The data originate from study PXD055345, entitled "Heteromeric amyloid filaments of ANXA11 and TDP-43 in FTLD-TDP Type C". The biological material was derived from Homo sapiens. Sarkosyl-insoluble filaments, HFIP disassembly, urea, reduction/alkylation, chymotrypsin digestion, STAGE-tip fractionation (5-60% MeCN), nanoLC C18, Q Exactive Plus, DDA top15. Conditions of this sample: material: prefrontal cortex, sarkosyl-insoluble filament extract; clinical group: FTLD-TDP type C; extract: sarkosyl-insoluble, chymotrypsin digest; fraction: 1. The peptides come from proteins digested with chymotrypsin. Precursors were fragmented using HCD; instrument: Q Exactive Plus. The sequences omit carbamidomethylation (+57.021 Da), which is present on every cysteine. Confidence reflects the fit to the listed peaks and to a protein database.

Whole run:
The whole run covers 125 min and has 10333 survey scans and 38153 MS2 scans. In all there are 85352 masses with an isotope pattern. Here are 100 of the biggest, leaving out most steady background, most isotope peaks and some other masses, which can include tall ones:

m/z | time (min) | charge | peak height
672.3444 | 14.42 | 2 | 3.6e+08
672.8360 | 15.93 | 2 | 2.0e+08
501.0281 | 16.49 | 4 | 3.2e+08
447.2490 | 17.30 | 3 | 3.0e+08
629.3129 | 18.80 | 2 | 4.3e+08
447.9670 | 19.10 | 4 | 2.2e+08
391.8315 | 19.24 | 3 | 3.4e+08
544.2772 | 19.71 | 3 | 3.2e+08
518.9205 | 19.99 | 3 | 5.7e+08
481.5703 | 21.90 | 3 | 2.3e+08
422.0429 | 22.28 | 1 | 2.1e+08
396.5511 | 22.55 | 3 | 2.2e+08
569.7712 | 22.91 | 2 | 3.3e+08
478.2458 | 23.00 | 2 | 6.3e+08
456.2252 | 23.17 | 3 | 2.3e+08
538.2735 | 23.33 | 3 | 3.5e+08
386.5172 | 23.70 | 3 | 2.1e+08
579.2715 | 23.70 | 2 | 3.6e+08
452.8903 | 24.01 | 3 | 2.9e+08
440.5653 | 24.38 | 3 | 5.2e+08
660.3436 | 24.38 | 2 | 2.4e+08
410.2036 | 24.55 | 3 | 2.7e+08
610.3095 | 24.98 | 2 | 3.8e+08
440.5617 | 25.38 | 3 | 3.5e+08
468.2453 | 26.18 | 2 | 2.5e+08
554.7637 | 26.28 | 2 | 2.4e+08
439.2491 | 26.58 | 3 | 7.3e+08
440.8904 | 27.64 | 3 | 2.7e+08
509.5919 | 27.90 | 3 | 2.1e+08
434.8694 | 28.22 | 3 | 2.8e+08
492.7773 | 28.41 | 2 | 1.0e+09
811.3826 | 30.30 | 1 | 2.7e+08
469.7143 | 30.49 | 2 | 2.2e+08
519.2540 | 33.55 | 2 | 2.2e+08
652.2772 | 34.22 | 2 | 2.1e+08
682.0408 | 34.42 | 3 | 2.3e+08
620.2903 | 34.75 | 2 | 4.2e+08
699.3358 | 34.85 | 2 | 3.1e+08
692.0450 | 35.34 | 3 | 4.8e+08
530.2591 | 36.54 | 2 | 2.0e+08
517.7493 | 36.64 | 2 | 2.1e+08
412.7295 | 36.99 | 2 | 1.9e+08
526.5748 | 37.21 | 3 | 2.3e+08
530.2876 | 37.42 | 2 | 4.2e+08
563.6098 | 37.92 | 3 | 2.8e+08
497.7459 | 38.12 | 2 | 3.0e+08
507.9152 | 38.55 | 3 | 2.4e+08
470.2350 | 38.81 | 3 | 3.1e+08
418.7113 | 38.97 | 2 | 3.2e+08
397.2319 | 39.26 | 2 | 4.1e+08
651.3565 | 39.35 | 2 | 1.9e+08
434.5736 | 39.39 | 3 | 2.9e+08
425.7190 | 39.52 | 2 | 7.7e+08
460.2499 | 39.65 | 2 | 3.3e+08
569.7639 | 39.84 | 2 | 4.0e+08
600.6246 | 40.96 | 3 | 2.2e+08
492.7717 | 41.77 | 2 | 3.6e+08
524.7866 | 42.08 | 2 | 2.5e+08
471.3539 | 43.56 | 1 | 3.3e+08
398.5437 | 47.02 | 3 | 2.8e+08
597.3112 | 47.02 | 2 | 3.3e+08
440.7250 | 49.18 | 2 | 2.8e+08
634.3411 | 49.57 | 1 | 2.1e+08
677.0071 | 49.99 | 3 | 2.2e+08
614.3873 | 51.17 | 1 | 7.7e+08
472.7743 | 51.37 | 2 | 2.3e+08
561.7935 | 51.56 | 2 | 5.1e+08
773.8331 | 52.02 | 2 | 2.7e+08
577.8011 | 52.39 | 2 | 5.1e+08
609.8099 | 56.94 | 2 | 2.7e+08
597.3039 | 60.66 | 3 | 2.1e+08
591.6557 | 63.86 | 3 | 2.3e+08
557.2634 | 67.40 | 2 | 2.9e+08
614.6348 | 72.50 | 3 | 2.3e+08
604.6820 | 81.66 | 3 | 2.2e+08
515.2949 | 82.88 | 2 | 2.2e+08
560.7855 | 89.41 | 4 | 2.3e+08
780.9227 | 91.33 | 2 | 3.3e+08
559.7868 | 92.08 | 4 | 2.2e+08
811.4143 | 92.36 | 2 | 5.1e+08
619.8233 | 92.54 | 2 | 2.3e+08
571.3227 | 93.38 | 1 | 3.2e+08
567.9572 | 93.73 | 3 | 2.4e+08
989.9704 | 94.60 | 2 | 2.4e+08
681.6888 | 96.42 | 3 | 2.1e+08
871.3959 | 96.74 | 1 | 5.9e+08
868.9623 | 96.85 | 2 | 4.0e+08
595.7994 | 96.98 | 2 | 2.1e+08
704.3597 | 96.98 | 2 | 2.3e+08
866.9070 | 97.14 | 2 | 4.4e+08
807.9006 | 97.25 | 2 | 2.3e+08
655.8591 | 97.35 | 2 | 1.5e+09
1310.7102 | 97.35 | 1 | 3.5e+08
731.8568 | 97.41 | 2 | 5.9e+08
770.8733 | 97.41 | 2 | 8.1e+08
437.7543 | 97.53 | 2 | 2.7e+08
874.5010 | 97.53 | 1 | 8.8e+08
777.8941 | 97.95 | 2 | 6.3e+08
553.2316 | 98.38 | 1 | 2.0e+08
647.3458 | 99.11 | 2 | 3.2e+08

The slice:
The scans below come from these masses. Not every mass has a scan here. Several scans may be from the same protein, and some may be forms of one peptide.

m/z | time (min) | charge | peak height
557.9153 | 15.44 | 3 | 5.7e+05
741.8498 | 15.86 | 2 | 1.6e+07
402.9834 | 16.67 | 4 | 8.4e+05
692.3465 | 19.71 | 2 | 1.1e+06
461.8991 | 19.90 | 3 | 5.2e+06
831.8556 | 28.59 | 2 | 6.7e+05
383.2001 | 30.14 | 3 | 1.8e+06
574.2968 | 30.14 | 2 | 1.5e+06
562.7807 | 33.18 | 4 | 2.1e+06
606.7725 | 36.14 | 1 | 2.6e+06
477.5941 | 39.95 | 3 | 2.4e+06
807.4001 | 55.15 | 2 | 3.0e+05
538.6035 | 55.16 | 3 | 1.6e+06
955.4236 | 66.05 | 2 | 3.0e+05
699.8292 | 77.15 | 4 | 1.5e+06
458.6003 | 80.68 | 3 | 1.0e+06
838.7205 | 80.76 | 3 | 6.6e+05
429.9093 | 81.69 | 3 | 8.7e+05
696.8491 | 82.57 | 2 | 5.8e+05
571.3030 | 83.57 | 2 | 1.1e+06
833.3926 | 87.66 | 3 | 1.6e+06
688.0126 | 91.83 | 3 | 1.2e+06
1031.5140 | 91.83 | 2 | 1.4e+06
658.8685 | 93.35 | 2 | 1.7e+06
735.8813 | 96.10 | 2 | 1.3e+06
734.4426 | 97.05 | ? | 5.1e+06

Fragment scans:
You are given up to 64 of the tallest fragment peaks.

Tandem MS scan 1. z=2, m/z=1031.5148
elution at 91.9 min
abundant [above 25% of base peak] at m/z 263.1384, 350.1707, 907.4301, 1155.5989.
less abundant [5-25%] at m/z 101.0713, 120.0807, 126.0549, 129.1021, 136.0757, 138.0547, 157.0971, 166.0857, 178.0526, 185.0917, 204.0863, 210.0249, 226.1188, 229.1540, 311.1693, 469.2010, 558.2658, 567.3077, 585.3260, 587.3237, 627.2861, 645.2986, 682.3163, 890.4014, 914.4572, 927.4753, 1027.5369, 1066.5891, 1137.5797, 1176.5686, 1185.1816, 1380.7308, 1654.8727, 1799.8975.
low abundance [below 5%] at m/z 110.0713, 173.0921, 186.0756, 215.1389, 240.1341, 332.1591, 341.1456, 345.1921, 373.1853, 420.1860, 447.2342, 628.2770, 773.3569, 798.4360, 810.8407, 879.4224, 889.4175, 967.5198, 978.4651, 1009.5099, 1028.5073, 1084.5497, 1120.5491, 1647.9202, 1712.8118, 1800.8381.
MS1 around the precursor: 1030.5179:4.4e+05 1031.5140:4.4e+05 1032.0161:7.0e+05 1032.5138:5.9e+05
Labelled peaks:
166.0857 → y1
263.1384 → y2
350.1707 → y3
682.3163 → y6
907.4301 → y9
978.4651 → y10
585.3260 → b5
914.4572 → b9
1027.5369 → b10
1084.5497 → b11
1155.5989 → b12
1799.8975 → b19
332.1591 → y3-H2O
889.4175 → y9-H2O
890.4014 → y9-NH3
567.3077 → b5-H2O
1137.5797 → b12-H2O
129.1021 → VG-CO internal
157.0971 → VG internal
185.0917 → SP internal
226.1188 → GAP internal
373.1853 → PGAF internal
420.1860 → FGQS internal
558.2658 → PGAFGQ internal
101.0713 → Q immonium
120.0807 → F immonium
Shortlist:
  IDEKVGGTNLGAPGAFGQSPF, 90%
From: Far upstream element-binding protein 3 (FUBP3, Q96I24)

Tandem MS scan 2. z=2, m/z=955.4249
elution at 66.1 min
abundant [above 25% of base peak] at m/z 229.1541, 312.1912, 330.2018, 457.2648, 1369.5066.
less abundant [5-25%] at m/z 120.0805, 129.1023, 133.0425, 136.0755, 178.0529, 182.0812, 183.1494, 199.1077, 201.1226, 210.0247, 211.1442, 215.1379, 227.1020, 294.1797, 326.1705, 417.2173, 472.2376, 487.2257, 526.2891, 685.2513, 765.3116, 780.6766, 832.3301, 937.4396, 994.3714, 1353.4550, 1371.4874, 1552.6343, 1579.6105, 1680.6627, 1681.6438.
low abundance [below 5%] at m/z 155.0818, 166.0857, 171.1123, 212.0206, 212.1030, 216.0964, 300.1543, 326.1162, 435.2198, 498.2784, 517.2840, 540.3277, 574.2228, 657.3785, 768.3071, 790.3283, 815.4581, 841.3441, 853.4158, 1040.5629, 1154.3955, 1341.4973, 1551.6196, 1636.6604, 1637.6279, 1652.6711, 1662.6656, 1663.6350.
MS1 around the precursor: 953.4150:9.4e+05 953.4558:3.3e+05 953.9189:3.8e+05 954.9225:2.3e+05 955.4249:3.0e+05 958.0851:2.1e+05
Labelled peaks:
229.1541 → y2
330.2018 → y3
487.2257 → b5
765.3116 → b7
994.3714 → b9
1154.3955 → b10
1369.5066 → b12
685.2513 → b12++
790.3283 → b14++
1680.6627 → b15
211.1442 → y2-H2O
312.1912 → y3-H2O
1662.6656 → b15-H2O
1663.6350 → b15-NH3
832.3301 → b15-NH3++
171.1123 → TP-CO internal
199.1077 → TP internal
212.1030 → NP internal
215.1379 → IT internal
216.0964 → TN internal
133.0425 → C(cam) immonium
136.0755 → Y immonium
Shortlist:
  RASGDYDNDCTNPITPL picked at isotope +1, 90%
From: WD repeat-containing protein 48 (WDR48, Q8TAF3)

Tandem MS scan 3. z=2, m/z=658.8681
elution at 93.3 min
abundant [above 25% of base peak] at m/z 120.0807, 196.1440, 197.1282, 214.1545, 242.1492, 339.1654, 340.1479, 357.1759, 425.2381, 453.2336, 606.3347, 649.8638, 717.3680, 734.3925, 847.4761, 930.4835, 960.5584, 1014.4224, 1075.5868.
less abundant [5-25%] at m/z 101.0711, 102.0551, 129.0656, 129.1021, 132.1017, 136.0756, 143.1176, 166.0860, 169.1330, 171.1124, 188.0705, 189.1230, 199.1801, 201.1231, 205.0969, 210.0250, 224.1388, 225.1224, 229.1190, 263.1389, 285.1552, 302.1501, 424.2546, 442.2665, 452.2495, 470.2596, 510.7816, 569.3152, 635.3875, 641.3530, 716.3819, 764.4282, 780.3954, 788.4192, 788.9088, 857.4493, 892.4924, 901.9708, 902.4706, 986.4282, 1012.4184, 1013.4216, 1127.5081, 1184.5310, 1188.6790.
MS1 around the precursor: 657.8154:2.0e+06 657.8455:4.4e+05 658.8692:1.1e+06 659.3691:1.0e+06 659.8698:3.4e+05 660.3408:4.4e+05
Labelled peaks:
166.0860 → y1
606.3347 → y5
734.3925 → y6
847.4761 → y7
960.5584 → y8
1075.5868 → y9
1188.6790 → y10
242.1492 → b2
357.1759 → b3
470.2596 → b4
717.3680 → y6-NH3
224.1388 → b2-H2O
225.1224 → b2-NH3
339.1654 → b3-H2O
340.1479 → b3-NH3
452.2495 → b4-H2O
453.2336 → b4-NH3
510.7816 → b9-H2O++
101.0711 → a1
214.1545 → a2
442.2665 → a4
649.8638 → precursor-H2O++
201.1231 → ID-CO internal
229.1190 → ID internal
120.0807 → F immonium
Shortlist:
  QIDIIQGNRLF, 99%
From: DmX-like protein 2 (DMXL2, Q8TDJ6)

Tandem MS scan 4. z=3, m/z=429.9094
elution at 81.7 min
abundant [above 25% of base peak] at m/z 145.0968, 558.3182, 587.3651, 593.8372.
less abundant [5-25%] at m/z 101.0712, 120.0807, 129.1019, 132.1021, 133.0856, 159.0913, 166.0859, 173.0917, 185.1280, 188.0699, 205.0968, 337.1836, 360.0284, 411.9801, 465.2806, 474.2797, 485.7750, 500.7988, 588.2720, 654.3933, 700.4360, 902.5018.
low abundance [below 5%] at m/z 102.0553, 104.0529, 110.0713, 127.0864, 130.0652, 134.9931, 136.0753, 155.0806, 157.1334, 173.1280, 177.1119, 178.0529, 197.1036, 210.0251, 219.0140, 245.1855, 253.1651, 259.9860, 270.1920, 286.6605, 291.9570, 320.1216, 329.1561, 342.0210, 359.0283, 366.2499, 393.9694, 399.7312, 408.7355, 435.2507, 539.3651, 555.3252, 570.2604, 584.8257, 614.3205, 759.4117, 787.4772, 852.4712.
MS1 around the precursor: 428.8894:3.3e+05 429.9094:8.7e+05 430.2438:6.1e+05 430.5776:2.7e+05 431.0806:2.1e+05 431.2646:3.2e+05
Labelled peaks:
205.0968 → y1
474.2797 → y3
587.3651 → y4
787.4772 → y6
902.5018 → y7
558.3182 → y9++
593.8372 → y10++
173.0917 → b2
588.2720 → b6
485.7750 → b9++
584.8257 → y10-H2O++
155.0806 → b2-H2O
570.2604 → b6-H2O
145.0968 → a2
270.1920 → IR internal
329.1561 → GRD internal
159.0913 → W immonium
Shortlist:
  TAGRDSIIRIW, 99%
From: WD repeat-containing protein 48 (WDR48, Q8TAF3)

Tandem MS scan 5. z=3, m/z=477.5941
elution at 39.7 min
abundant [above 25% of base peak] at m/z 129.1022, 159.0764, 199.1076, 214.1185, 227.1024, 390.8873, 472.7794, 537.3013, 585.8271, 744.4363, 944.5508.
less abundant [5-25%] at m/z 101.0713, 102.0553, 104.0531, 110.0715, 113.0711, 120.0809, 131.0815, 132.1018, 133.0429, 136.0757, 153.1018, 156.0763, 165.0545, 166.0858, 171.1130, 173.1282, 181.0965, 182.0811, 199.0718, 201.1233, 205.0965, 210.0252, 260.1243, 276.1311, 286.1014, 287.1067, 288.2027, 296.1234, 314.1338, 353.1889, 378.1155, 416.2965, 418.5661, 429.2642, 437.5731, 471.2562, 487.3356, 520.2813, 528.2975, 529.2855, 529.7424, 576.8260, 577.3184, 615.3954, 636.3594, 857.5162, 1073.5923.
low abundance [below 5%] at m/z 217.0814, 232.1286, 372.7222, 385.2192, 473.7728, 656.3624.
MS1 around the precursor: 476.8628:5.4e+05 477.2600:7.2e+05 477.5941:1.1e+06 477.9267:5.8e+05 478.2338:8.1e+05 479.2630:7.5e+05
Labelled peaks:
132.1018 → y1
288.2027 → y2
416.2965 → y3
487.3356 → y4
615.3954 → y5
744.4363 → y6
372.7222 → y6++
857.5162 → y7
429.2642 → y7++
944.5508 → y8
472.7794 → y8++
1073.5923 → y9
537.3013 → y9++
585.8271 → y10++
390.8873 → y10+++
159.0764 → b2
260.1243 → b3
528.2975 → y9-H2O++
576.8260 → y10-H2O++
577.3184 → y10-NH3++
131.0815 → a2
232.1286 → a3
471.2562 → precursor-H2O+++
171.1130 → TP-CO internal
173.1282 → SI-CO internal
181.0965 → TP-H2O internal
199.0718 → ES-H2O internal
199.1076 → TP internal
201.1233 → SI internal
217.0814 → ES internal
227.1024 → PE internal
296.1234 → PES-H2O internal
314.1338 → PES internal
101.0713 → Q immonium
102.0553 → E immonium
Shortlist:
  TGTPESIEQAKRL picked at isotope +1, 99%
From: Far upstream element-binding protein 3 (FUBP3, Q96I24)

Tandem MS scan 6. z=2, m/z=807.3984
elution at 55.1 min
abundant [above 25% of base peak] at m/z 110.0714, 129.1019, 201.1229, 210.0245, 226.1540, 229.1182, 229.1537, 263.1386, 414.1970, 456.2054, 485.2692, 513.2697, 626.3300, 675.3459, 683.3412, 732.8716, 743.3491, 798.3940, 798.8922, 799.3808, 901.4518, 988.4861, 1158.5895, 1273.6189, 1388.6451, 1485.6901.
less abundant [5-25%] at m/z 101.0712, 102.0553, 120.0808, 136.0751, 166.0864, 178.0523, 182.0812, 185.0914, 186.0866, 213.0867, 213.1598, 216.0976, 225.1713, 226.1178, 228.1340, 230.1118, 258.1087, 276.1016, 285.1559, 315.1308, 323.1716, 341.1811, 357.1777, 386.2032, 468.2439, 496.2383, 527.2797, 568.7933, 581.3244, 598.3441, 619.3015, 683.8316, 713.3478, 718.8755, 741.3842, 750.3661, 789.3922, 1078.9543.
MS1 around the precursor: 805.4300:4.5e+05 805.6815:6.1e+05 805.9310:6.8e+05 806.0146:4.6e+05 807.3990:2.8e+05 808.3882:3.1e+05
Labelled peaks:
901.4518 → y8
988.4861 → y9
1158.5895 → y11
1273.6189 → y12
1388.6451 → y13
1485.6901 → y14
743.3491 → y14++
226.1540 → b2
341.1811 → b3
456.2054 → b4
713.3478 → b7
357.1777 → b7++
619.3015 → b12++
683.3412 → b13++
732.8716 → b14++
323.1716 → b3-H2O
798.3940 → precursor-H2O++
798.8922 → precursor-NH3++
101.0712 → Q immonium
102.0553 → E immonium
Shortlist:
  KPDDGISPERAAQVM, 99%
From: Far upstream element-binding protein 3 (FUBP3, Q96I24)

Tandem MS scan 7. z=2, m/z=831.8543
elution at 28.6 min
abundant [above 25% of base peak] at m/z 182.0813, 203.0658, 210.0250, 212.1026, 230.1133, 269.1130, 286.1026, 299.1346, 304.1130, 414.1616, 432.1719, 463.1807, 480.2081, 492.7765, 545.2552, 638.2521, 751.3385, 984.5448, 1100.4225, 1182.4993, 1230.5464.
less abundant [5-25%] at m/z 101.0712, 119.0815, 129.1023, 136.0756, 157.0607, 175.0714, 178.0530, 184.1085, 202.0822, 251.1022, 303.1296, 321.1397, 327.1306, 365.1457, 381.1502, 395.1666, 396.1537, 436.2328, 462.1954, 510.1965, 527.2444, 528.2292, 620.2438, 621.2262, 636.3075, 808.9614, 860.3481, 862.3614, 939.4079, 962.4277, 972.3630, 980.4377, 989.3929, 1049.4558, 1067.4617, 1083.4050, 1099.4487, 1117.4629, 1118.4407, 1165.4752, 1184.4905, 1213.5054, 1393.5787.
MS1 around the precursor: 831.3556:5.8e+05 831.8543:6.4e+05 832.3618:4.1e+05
Labelled peaks:
182.0813 → y1
269.1130 → y2
480.2081 → y4
860.3481 → y7
989.3929 → y8
1117.4629 → y9
1230.5464 → y10
203.0658 → b2
304.1130 → b3
432.1719 → b4
545.2552 → b5
939.4079 → b8
1067.4617 → b9
1182.4993 → b10
251.1022 → y2-H2O
365.1457 → y3-H2O
462.1954 → y4-H2O
463.1807 → y4-NH3
972.3630 → y8-NH3
1099.4487 → y9-H2O
1100.4225 → y9-NH3
1213.5054 → y10-NH3
286.1026 → b3-H2O
414.1616 → b4-H2O
527.2444 → b5-H2O
528.2292 → b5-NH3
1049.4558 → b9-H2O
1165.4752 → b10-NH3
175.0714 → a2
184.1085 → PN-CO internal
202.0822 → NS internal
212.1026 → PN internal
230.1133 → TQ internal
299.1346 → PNS internal
327.1306 → DPN internal
381.1502 → HQD internal
395.1666 → QEH internal
510.1965 → EHQD internal
101.0712 → Q immonium
136.0756 → Y immonium
Shortlist:
  SDTQIQEHQDPNSY picked at isotope +1, 99%
From: DmX-like protein 2 (DMXL2, Q8TDJ6)

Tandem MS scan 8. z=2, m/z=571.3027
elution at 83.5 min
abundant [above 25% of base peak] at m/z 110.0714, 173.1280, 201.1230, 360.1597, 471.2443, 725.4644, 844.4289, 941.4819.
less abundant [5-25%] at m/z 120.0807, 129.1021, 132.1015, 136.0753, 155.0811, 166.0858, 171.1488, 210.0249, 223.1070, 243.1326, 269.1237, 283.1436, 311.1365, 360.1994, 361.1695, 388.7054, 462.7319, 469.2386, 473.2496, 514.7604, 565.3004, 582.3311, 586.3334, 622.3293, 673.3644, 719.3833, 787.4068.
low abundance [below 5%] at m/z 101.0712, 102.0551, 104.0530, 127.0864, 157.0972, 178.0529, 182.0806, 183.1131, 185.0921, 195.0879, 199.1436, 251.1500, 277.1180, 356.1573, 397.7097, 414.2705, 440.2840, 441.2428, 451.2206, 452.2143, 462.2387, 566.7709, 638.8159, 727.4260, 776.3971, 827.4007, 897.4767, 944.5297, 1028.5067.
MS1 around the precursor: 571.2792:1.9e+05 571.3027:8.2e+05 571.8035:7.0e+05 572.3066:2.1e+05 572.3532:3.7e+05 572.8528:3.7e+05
Labelled peaks:
166.0858 → y1
223.1070 → y2
473.2496 → y4
586.3334 → y5
673.3644 → y6
787.4068 → y7
844.4289 → y8
941.4819 → y9
471.2443 → y9++
1028.5067 → y10
514.7604 → y10++
201.1230 → b2
469.2386 → b5
827.4007 → y8-NH3
462.2387 → y9-H2O++
462.7319 → y9-NH3++
183.1131 → b2-H2O
452.2143 → b5-NH3
173.1280 → a2
441.2428 → a5
127.0864 → PG-CO internal
155.0811 → PG internal
157.0972 → SP-CO internal
185.0921 → SP internal
195.0879 → HG internal
251.1500 → IH internal
269.1237 → PGN internal
356.1573 → SPGN internal
110.0714 → H immonium
120.0807 → F immonium
Shortlist:
  ISPGNSLIHGF, 99%
From: DmX-like protein 2 (DMXL2, Q8TDJ6)

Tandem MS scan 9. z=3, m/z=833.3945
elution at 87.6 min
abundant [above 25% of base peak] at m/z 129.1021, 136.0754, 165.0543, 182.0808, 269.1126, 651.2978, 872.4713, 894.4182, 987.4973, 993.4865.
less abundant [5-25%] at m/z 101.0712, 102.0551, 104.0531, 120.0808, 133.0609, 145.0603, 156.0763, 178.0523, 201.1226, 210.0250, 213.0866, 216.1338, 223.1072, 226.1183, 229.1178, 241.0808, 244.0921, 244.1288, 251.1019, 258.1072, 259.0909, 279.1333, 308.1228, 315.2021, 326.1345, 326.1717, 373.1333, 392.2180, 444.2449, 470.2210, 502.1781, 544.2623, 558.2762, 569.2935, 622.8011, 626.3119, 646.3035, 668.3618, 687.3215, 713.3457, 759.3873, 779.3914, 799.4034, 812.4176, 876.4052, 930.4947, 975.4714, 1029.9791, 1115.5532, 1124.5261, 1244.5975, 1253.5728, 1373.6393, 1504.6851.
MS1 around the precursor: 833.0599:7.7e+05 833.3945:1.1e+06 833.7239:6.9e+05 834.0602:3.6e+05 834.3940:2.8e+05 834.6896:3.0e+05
Labelled peaks:
182.0808 → y1
269.1126 → y2
326.1345 → y3
651.2978 → y6
779.3914 → y7
894.4182 → y8
993.4865 → y9
1124.5261 → y10
1253.5728 → y11
216.1338 → b2
315.2021 → b3
444.2449 → b4
646.3035 → b6
759.3873 → b7
872.4713 → b8
987.4973 → b9
1115.5532 → b10
558.2762 → b10++
1244.5975 → b11
622.8011 → b11++
1373.6393 → b12
687.3215 → b12++
1504.6851 → b13
1029.9791 → b18++
251.1019 → y2-H2O
308.1228 → y3-H2O
876.4052 → y8-H2O
975.4714 → y9-H2O
145.0603 → GS internal
201.1226 → VE-CO internal
213.0866 → PD internal
229.1178 → VE internal
241.0808 → EE-H2O internal
244.0921 → DQ internal
244.1288 → DK internal
258.1072 → QE internal
259.0909 → EE internal
326.1717 → PDI internal
373.1333 → DQE internal
470.2210 → PDIGS internal
502.1781 → DQEE internal
101.0712 → Q immonium
102.0551 → E immonium
104.0531 → M immonium
136.0754 → Y immonium
Shortlist:
  SKVESDLLDQEEMVDKPDIGSY picked at isotope +1, 99%
From: DmX-like protein 2 (DMXL2, Q8TDJ6)

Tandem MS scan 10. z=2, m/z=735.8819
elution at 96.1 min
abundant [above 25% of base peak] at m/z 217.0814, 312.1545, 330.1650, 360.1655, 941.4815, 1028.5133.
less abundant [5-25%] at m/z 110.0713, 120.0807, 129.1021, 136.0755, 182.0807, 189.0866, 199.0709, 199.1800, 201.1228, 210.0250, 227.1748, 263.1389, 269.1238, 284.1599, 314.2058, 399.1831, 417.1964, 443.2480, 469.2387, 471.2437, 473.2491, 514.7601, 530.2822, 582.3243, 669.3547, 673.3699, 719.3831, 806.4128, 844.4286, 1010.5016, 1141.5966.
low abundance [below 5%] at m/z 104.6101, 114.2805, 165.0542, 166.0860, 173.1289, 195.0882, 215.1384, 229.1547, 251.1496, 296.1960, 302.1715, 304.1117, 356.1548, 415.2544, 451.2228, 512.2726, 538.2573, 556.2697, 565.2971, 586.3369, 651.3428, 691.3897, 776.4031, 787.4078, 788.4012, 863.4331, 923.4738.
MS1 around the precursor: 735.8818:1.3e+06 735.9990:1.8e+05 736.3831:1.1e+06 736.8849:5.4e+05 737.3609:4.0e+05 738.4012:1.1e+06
Relative to scan 8, the neutral mass is about 329.16 Da heavier. Shared peaks include scan 8's y5, y6, y7, y8, y9, y9++, y10 and y10++. Moved by the same mass: scan 8's b2 to 530.2822 (b5 here).
Labelled peaks:
166.0860 → y1
360.1655 → y3
473.2491 → y4
586.3369 → y5
673.3699 → y6
787.4078 → y7
844.4286 → y8
941.4815 → y9
471.2437 → y9++
1028.5133 → y10
514.7601 → y10++
1141.5966 → y11
217.0814 → b2
330.1650 → b3
443.2480 → b4
530.2822 → b5
923.4738 → y9-H2O
1010.5016 → y10-H2O
199.0709 → b2-H2O
312.1545 → b3-H2O
512.2726 → b5-H2O
189.0866 → a2
302.1715 → a3
415.2544 → a4
173.1289 → IS-CO internal
195.0882 → HG internal
199.1800 → LI-CO internal
201.1228 → IS internal
215.1384 → TL internal
227.1748 → LI internal
251.1496 → IH internal
269.1238 → PGN internal
296.1960 → LIS-H2O internal
314.2058 → LIS internal
356.1548 → SPGN internal
469.2387 → PGNSL internal
582.3243 → PGNSLI internal
110.0713 → H immonium
120.0807 → F immonium
Shortlist:
  DTLISPGNSLIHGF, 99%
From: DmX-like protein 2 (DMXL2, Q8TDJ6)

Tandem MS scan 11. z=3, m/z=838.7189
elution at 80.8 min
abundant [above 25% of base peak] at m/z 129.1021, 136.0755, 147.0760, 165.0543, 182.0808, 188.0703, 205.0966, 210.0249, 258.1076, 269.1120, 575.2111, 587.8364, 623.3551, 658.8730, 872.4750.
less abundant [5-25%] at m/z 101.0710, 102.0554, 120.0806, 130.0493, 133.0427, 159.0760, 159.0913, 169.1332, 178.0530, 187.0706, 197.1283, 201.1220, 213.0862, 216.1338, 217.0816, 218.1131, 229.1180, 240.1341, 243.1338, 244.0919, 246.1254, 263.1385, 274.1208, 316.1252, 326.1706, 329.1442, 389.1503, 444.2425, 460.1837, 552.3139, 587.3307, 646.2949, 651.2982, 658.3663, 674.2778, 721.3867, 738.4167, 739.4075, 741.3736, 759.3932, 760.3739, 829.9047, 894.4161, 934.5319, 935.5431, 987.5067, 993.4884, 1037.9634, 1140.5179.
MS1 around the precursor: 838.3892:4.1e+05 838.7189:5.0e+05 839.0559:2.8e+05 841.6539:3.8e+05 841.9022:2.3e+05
Labelled peaks:
182.0808 → y1
269.1120 → y2
651.2982 → y6
894.4161 → y8
993.4884 → y9
1140.5179 → y10
216.1338 → b2
444.2425 → b4
646.2949 → b6
759.3932 → b7
872.4750 → b8
987.5067 → b9
741.3736 → b7-H2O
326.1706 → PDI internal
102.0554 → E immonium
136.0755 → Y immonium
Shortlist:
  SKVESDLLDQ(deam)EEM(ox)VDKPDIGSY, 65%
  SKVESDLLDQEEM(ox)VDKPDIGSY picked at isotope +1, 30%
From: DmX-like protein 2 (DMXL2, Q8TDJ6)

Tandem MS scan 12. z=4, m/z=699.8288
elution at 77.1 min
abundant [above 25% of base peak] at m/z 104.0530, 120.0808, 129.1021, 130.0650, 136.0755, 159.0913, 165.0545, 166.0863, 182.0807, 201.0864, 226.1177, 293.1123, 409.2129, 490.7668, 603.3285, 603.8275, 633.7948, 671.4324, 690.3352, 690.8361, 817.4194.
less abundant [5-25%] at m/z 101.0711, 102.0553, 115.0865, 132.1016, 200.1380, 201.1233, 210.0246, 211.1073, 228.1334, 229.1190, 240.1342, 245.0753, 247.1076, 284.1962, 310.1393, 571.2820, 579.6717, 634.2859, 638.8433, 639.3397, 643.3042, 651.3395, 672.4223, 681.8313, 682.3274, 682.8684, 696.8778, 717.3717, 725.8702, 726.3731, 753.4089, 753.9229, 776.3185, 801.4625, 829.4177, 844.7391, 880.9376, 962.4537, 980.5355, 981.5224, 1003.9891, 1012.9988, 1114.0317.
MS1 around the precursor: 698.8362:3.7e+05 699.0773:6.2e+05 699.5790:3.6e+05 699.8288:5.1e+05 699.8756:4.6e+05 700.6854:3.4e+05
Labelled peaks:
182.0807 → y1
129.1021 → b2++
980.5355 → b10
490.7668 → b10++
603.3285 → b12++
638.8433 → b13++
725.8702 → b15++
293.1123 → y2-H2O
228.1334 → b4-NH3++
717.3717 → b15-NH3++
1003.9891 → b20-NH3++
240.1342 → AAP internal
310.1393 → PPD internal
101.0711 → Q immonium
102.0553 → E immonium
104.0530 → M immonium
136.0755 → Y immonium
159.0913 → W immonium
603.8275 → b12++ iso1
639.3397 → b13++ iso1
726.3731 → b15++ iso1
Shortlist:
  KKQSHAASAAPQASSPPDYTMAWAEY picked at isotope +3, 55%
  KKQSHAASAAPQ(deam)ASSPPDYTMAWAEY picked at isotope +2, 5%
From: Far upstream element-binding protein 3 (FUBP3, Q96I24), if the peptide is right

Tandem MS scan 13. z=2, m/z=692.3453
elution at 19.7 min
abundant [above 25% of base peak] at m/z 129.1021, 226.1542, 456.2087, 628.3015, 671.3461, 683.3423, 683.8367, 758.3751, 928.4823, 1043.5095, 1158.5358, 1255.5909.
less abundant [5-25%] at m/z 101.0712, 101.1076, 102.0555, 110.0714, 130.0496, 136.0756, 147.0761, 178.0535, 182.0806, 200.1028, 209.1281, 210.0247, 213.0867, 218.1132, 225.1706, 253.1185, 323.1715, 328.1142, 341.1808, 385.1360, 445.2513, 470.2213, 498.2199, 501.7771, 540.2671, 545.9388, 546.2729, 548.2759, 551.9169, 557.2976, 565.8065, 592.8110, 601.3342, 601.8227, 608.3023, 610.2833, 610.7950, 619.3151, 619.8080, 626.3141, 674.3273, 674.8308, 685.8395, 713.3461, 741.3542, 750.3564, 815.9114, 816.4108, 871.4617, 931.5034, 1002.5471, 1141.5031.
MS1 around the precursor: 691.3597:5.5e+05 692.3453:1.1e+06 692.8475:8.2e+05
Against scan 6, the neutral mass is about 230.11 Da lighter. Recurring here: scan 6's b2, b3, b4, b7 and b12++. Shifted by that mass: scan 6's y8 to 671.3461 (y6 here), y9 to 758.3751 (y7 here), y11 to 928.4823 (y9 here), y12 to 1043.5095 (y10 here), y13 to 1158.5358 (y11 here).
Labelled peaks:
147.0761 → y1
218.1132 → y2
445.2513 → y4
671.3461 → y6
758.3751 → y7
871.4617 → y8
928.4823 → y9
1043.5095 → y10
1158.5358 → y11
1255.5909 → y12
628.3015 → y12++
226.1542 → b2
341.1808 → b3
456.2087 → b4
626.3141 → b6
713.3461 → b7
470.2213 → b9++
548.2759 → b10++
619.3151 → b12++
130.0496 → y1-NH3
200.1028 → y2-H2O
741.3542 → y7-NH3
1141.5031 → y11-NH3
209.1281 → b2-NH3
323.1715 → b3-H2O
608.3023 → b6-H2O
610.7950 → b12-NH3++
101.1076 → a1
683.3423 → precursor-H2O++
683.8367 → precursor-NH3++
213.0867 → PD internal
328.1142 → PDD internal
385.1360 → PDDG internal
498.2199 → PDDGI internal
101.0712 → Q immonium
102.0555 → E immonium
Shortlist:
  KPDDGISPERAAQ, 99%
From: Far upstream element-binding protein 3 (FUBP3, Q96I24)

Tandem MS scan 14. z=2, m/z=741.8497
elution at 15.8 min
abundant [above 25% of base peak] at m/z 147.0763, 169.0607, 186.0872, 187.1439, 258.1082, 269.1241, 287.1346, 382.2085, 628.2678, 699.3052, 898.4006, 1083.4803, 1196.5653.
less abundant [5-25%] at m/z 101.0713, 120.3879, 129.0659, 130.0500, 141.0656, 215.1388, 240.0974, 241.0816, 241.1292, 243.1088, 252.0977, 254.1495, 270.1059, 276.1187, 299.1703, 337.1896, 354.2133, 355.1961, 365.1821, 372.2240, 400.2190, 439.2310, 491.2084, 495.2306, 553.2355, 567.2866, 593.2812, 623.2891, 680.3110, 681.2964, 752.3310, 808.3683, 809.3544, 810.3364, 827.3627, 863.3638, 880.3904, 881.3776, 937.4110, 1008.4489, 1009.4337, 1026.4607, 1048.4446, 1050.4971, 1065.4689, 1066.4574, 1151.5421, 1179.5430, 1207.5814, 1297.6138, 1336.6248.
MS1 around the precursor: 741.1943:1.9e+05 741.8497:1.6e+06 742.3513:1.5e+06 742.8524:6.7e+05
Labelled peaks:
147.0763 → y1
276.1187 → y2
491.2084 → y4
628.2678 → y5
699.3052 → y6
827.3627 → y7
898.4006 → y8
1026.4607 → y9
1083.4803 → y10
1196.5653 → y11
1297.6138 → y12
186.0872 → b2
287.1346 → b3
400.2190 → b4
1207.5814 → b12
1336.6248 → b13
129.0659 → y1-H2O
130.0500 → y1-NH3
258.1082 → y2-H2O
681.2964 → y6-H2O
809.3544 → y7-H2O
810.3364 → y7-NH3
880.3904 → y8-H2O
881.3776 → y8-NH3
1008.4489 → y9-H2O
1009.4337 → y9-NH3
1065.4689 → y10-H2O
1066.4574 → y10-NH3
1179.5430 → y11-NH3
169.0607 → b2-NH3
269.1241 → b3-H2O
270.1059 → b3-NH3
382.2085 → b4-H2O
439.2310 → b5-H2O
567.2866 → b6-H2O
372.2240 → a4
187.1439 → TL-CO internal
215.1388 → TL internal
299.1703 → LGQ internal
101.0713 → Q immonium
Shortlist:
  GQTLGQAQAHSQEQ, 99%
From: Far upstream element-binding protein 3 (FUBP3, Q96I24)

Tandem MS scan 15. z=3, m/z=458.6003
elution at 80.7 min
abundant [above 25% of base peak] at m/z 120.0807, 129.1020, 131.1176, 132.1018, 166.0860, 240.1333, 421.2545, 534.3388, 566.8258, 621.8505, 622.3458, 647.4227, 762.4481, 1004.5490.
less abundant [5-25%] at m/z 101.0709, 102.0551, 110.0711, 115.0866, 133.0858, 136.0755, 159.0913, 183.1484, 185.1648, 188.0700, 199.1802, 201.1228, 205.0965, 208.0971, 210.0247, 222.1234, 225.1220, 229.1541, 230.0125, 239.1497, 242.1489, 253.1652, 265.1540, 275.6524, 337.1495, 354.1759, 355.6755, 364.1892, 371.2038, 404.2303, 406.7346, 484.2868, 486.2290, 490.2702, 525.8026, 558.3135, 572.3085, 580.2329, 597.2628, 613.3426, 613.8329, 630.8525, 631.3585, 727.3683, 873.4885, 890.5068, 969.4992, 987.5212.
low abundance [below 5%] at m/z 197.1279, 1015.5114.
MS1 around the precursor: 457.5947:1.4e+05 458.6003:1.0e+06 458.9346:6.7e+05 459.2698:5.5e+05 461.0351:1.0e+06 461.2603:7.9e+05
Labelled peaks:
166.0860 → y1
265.1540 → y2
421.2545 → y3
534.3388 → y4
647.4227 → y5
762.4481 → y6
890.5068 → y7
1004.5490 → y8
566.8258 → y9++
630.8525 → y10++
242.1489 → b2
484.2868 → b4
727.3683 → b6
364.1892 → b6++
404.2303 → y3-NH3
873.4885 → y7-NH3
987.5212 → y8-NH3
558.3135 → y9-NH3++
621.8505 → y10-H2O++
622.3458 → y10-NH3++
225.1220 → b2-NH3
355.6755 → b6-NH3++
371.2038 → QKN internal
486.2290 → KNQD internal
101.0709 → Q immonium
120.0807 → F immonium
631.3585 → y10++ iso1
Shortlist:
  LQKNQDLLRVF, 99%
From: DmX-like protein 2 (DMXL2, Q8TDJ6)

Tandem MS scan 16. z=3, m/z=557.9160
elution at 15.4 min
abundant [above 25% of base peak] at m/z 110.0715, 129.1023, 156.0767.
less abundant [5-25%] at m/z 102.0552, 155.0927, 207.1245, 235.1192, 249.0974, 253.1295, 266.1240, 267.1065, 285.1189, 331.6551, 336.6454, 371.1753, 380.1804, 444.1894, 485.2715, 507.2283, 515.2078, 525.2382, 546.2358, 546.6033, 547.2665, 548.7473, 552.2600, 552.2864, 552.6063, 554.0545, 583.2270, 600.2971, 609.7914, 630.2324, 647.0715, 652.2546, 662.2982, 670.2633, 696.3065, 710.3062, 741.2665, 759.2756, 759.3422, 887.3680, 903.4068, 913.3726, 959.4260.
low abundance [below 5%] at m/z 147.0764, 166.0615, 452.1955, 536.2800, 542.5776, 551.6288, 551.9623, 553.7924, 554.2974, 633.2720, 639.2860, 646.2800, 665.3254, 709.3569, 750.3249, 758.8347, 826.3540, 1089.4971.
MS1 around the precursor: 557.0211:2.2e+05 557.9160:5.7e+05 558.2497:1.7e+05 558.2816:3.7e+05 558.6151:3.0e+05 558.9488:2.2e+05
Labelled peaks:
156.0767 → y1
253.1295 → y2
525.2382 → y5
662.2982 → y6
331.6551 → y6++
759.3422 → y7
380.1804 → y7++
903.4068 → y9
1089.4971 → y11
639.2860 → y13++
266.1240 → b2
452.1955 → b4
583.2270 → b5
670.2633 → b6
826.3540 → b8
913.3726 → b9
646.2800 → b13++
710.3062 → b14++
758.8347 → b15++
235.1192 → y2-H2O
507.2283 → y5-H2O
371.1753 → y7-H2O++
249.0974 → b2-NH3
652.2546 → b6-H2O
750.3249 → b15-NH3++
102.0552 → E immonium
110.0715 → H immonium
Shortlist:
  HQEGMSVGSPHGSQPH, 99%
From: DmX-like protein 2 (DMXL2, Q8TDJ6)

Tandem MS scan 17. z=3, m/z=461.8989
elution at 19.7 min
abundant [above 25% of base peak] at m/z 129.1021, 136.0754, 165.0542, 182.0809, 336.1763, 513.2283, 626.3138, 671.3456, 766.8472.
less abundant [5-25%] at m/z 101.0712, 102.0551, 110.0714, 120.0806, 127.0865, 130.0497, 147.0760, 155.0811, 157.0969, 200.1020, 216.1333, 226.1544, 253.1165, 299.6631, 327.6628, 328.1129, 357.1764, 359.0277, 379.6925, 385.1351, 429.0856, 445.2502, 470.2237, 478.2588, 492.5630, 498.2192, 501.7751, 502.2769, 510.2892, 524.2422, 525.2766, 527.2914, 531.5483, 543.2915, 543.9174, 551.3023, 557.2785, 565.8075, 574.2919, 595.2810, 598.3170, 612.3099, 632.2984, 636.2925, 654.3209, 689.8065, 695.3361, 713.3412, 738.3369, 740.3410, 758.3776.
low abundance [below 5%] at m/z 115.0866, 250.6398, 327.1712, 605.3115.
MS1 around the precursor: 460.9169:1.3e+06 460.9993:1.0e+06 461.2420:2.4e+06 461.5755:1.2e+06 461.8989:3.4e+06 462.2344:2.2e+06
Same neutral mass as scan 13, in a different charge state and at about the same time. Shared peaks include scan 13's b2, b6, b7, b9++, y1, y4, y6 and y7.
Labelled peaks:
147.0760 → y1
445.2502 → y4
574.2919 → y5
671.3456 → y6
336.1763 → y6++
758.3776 → y7
379.6925 → y7++
226.1544 → b2
513.2283 → b5
626.3138 → b6
713.3412 → b7
357.1764 → b7++
470.2237 → b9++
130.0497 → y1-NH3
200.1020 → y2-H2O
654.3209 → y6-NH3
327.1712 → y6-H2O++
327.6628 → y6-NH3++
695.3361 → b7-H2O
598.3170 → a6
328.1129 → PDD internal
385.1351 → PDDG internal
498.2192 → PDDGI internal
525.2766 → PERAA internal
101.0712 → Q immonium
102.0551 → E immonium
Shortlist:
  KPDDGISPERAAQ, 99%
From: Far upstream element-binding protein 3 (FUBP3, Q96I24)

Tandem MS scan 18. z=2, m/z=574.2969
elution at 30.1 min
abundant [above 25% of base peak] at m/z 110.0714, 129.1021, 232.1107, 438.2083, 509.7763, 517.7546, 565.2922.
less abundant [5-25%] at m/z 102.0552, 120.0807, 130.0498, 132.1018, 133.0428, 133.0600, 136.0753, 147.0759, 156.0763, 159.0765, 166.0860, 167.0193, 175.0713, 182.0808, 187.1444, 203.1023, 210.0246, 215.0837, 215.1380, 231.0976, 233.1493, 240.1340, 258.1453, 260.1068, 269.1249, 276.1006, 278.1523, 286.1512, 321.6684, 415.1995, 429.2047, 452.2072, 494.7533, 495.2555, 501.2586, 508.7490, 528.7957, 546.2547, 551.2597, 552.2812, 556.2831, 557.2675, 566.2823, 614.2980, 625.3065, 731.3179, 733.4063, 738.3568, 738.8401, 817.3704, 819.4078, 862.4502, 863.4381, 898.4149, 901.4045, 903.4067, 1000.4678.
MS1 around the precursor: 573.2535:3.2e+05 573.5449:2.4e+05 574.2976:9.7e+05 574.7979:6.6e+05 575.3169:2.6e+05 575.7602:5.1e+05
Labelled peaks:
132.1018 → y1
819.4078 → y7
159.0765 → b2
258.1453 → b3
903.4067 → b9
452.2072 → b9++
508.7490 → b10++
240.1340 → b3-H2O
565.2922 → precursor-H2O++
110.0714 → H immonium
Shortlist:
  GTVAHQDGHLL, 99%
From: Kelch domain-containing protein 8B (KLHDC8B, Q8IXV7)

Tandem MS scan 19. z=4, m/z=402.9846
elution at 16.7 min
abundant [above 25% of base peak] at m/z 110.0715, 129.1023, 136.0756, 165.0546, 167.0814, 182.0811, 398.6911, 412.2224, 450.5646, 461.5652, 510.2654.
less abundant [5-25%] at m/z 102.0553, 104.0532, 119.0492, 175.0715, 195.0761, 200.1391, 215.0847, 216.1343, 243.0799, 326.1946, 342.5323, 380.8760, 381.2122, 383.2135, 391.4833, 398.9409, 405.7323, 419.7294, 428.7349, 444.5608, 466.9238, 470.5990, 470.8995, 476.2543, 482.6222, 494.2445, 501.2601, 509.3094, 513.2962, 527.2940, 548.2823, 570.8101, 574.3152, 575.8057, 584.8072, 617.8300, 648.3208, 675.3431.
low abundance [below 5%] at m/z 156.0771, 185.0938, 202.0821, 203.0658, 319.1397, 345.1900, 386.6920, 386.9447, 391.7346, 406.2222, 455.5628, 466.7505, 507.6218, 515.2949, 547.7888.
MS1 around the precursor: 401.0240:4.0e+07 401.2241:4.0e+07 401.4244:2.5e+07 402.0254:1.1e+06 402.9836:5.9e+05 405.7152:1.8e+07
Labelled peaks:
182.0811 → y1
381.2122 → y3
509.3094 → y4
326.1946 → y6++
470.5990 → y12+++
513.2962 → y13+++
200.1391 → b2
515.2949 → b9++
102.0553 → E immonium
104.0532 → M immonium
136.0756 → Y immonium
Shortlist:
  AKKMKELEAAKKAY, 99%
From: Protein kinase C and casein kinase substrate in neurons protein 1 (PACSIN1, Q9BY11)

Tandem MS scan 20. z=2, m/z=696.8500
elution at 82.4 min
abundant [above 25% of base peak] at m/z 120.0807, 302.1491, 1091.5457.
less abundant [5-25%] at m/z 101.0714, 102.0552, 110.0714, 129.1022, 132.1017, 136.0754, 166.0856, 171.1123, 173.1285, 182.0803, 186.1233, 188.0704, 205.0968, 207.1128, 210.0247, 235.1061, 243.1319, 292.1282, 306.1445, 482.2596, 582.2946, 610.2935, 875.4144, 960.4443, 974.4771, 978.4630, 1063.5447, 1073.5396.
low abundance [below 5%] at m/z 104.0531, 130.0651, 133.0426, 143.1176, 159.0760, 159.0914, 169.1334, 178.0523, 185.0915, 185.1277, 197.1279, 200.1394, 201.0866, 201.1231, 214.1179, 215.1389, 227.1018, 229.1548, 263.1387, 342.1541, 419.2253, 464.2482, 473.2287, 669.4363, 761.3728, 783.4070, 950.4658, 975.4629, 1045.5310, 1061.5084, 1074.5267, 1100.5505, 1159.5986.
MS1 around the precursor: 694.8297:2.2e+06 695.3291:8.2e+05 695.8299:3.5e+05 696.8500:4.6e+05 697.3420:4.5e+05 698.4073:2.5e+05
Labelled peaks:
205.0968 → y1
302.1491 → y2
783.4070 → y7
159.0760 → b2
610.2935 → b6
978.4630 → b10
1091.5457 → b11
960.4443 → b10-H2O
1073.5396 → b11-H2O
1074.5267 → b11-NH3
582.2946 → a6
950.4658 → a10
1063.5447 → a11
173.1285 → SL-CO internal
185.0915 → PS internal
201.1231 → SL internal
482.2596 → PPSSL internal
101.0714 → Q immonium
110.0714 → H immonium
159.0914 → W immonium
Shortlist:
  SASQVHPPSSLPW, 99%
From: DmX-like protein 2 (DMXL2, Q8TDJ6)

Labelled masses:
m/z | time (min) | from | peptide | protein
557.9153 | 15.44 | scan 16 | HQEGMSVGSPHGSQPH | DMXL2
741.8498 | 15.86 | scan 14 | GQTLGQAQAHSQEQ | FUBP3
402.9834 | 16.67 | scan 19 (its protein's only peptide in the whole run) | AKKMKELEAAKKAY | PACSIN1 (rests on one peptide)
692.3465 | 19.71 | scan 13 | KPDDGISPERAAQ | FUBP3
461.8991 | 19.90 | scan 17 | KPDDGISPERAAQ | FUBP3
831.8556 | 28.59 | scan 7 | SDTQIQEHQDPNSY picked at isotope +1 | DMXL2
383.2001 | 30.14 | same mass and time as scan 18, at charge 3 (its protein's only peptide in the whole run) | GTVAHQDGHLL | KLHDC8B (rests on one peptide)
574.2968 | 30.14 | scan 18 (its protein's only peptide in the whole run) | GTVAHQDGHLL | KLHDC8B (rests on one peptide)
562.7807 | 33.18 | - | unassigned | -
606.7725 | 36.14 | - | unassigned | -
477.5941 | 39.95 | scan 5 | TGTPESIEQAKRL picked at isotope +1 | FUBP3
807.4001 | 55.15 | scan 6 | KPDDGISPERAAQVM | FUBP3
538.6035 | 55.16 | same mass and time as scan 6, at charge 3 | KPDDGISPERAAQVM | FUBP3
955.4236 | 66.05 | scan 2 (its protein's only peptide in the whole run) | RASGDYDNDCTNPITPL picked at isotope +1 | WDR48 (rests on one peptide)
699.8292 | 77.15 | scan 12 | KKQSHAASAAPQASSPPDYTMAWAEY picked at isotope +3 (uncertain) | FUBP3, if the peptide is right
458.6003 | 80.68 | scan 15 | LQKNQDLLRVF | DMXL2
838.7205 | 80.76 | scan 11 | SKVESDLLDQ(deam)EEM(ox)VDKPDIGSY (uncertain) | DMXL2
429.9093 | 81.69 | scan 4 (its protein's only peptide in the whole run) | TAGRDSIIRIW | WDR48 (rests on one peptide)
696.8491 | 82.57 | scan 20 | SASQVHPPSSLPW | DMXL2
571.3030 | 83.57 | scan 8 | ISPGNSLIHGF | DMXL2
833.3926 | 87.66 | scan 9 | SKVESDLLDQEEMVDKPDIGSY picked at isotope +1 | DMXL2
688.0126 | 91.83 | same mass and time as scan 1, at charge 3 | IDEKVGGTNLGAPGAFGQSPF | FUBP3
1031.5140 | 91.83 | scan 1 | IDEKVGGTNLGAPGAFGQSPF | FUBP3
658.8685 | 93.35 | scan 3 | QIDIIQGNRLF | DMXL2
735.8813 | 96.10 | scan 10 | DTLISPGNSLIHGF | DMXL2
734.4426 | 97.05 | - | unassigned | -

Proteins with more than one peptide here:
- Scans 1, 5, 6, 13, 14 and 17: 5 peptides of Far upstream element-binding protein 3 (FUBP3, Q96I24). These scans cover residues 128-140, 290-304, 421-441 and 559-572 of its 572 residues. Scan 12 may belong here too.
- Scans 2 and 4: 2 peptides of WD repeat-containing protein 48 (WDR48, Q8TAF3). These scans cover residues 47-57 and 333-349 of its 677 residues.
- Scans 3, 7, 8, 9, 10, 11, 15, 16 and 20: 8 peptides of DmX-like protein 2 (DMXL2, Q8TDJ6). These scans cover residues 580-595, 2103-2124, 2148-2158, 2492-2505, 2733-2745, 2883-2896 and 2999-3009 of its 3036 residues.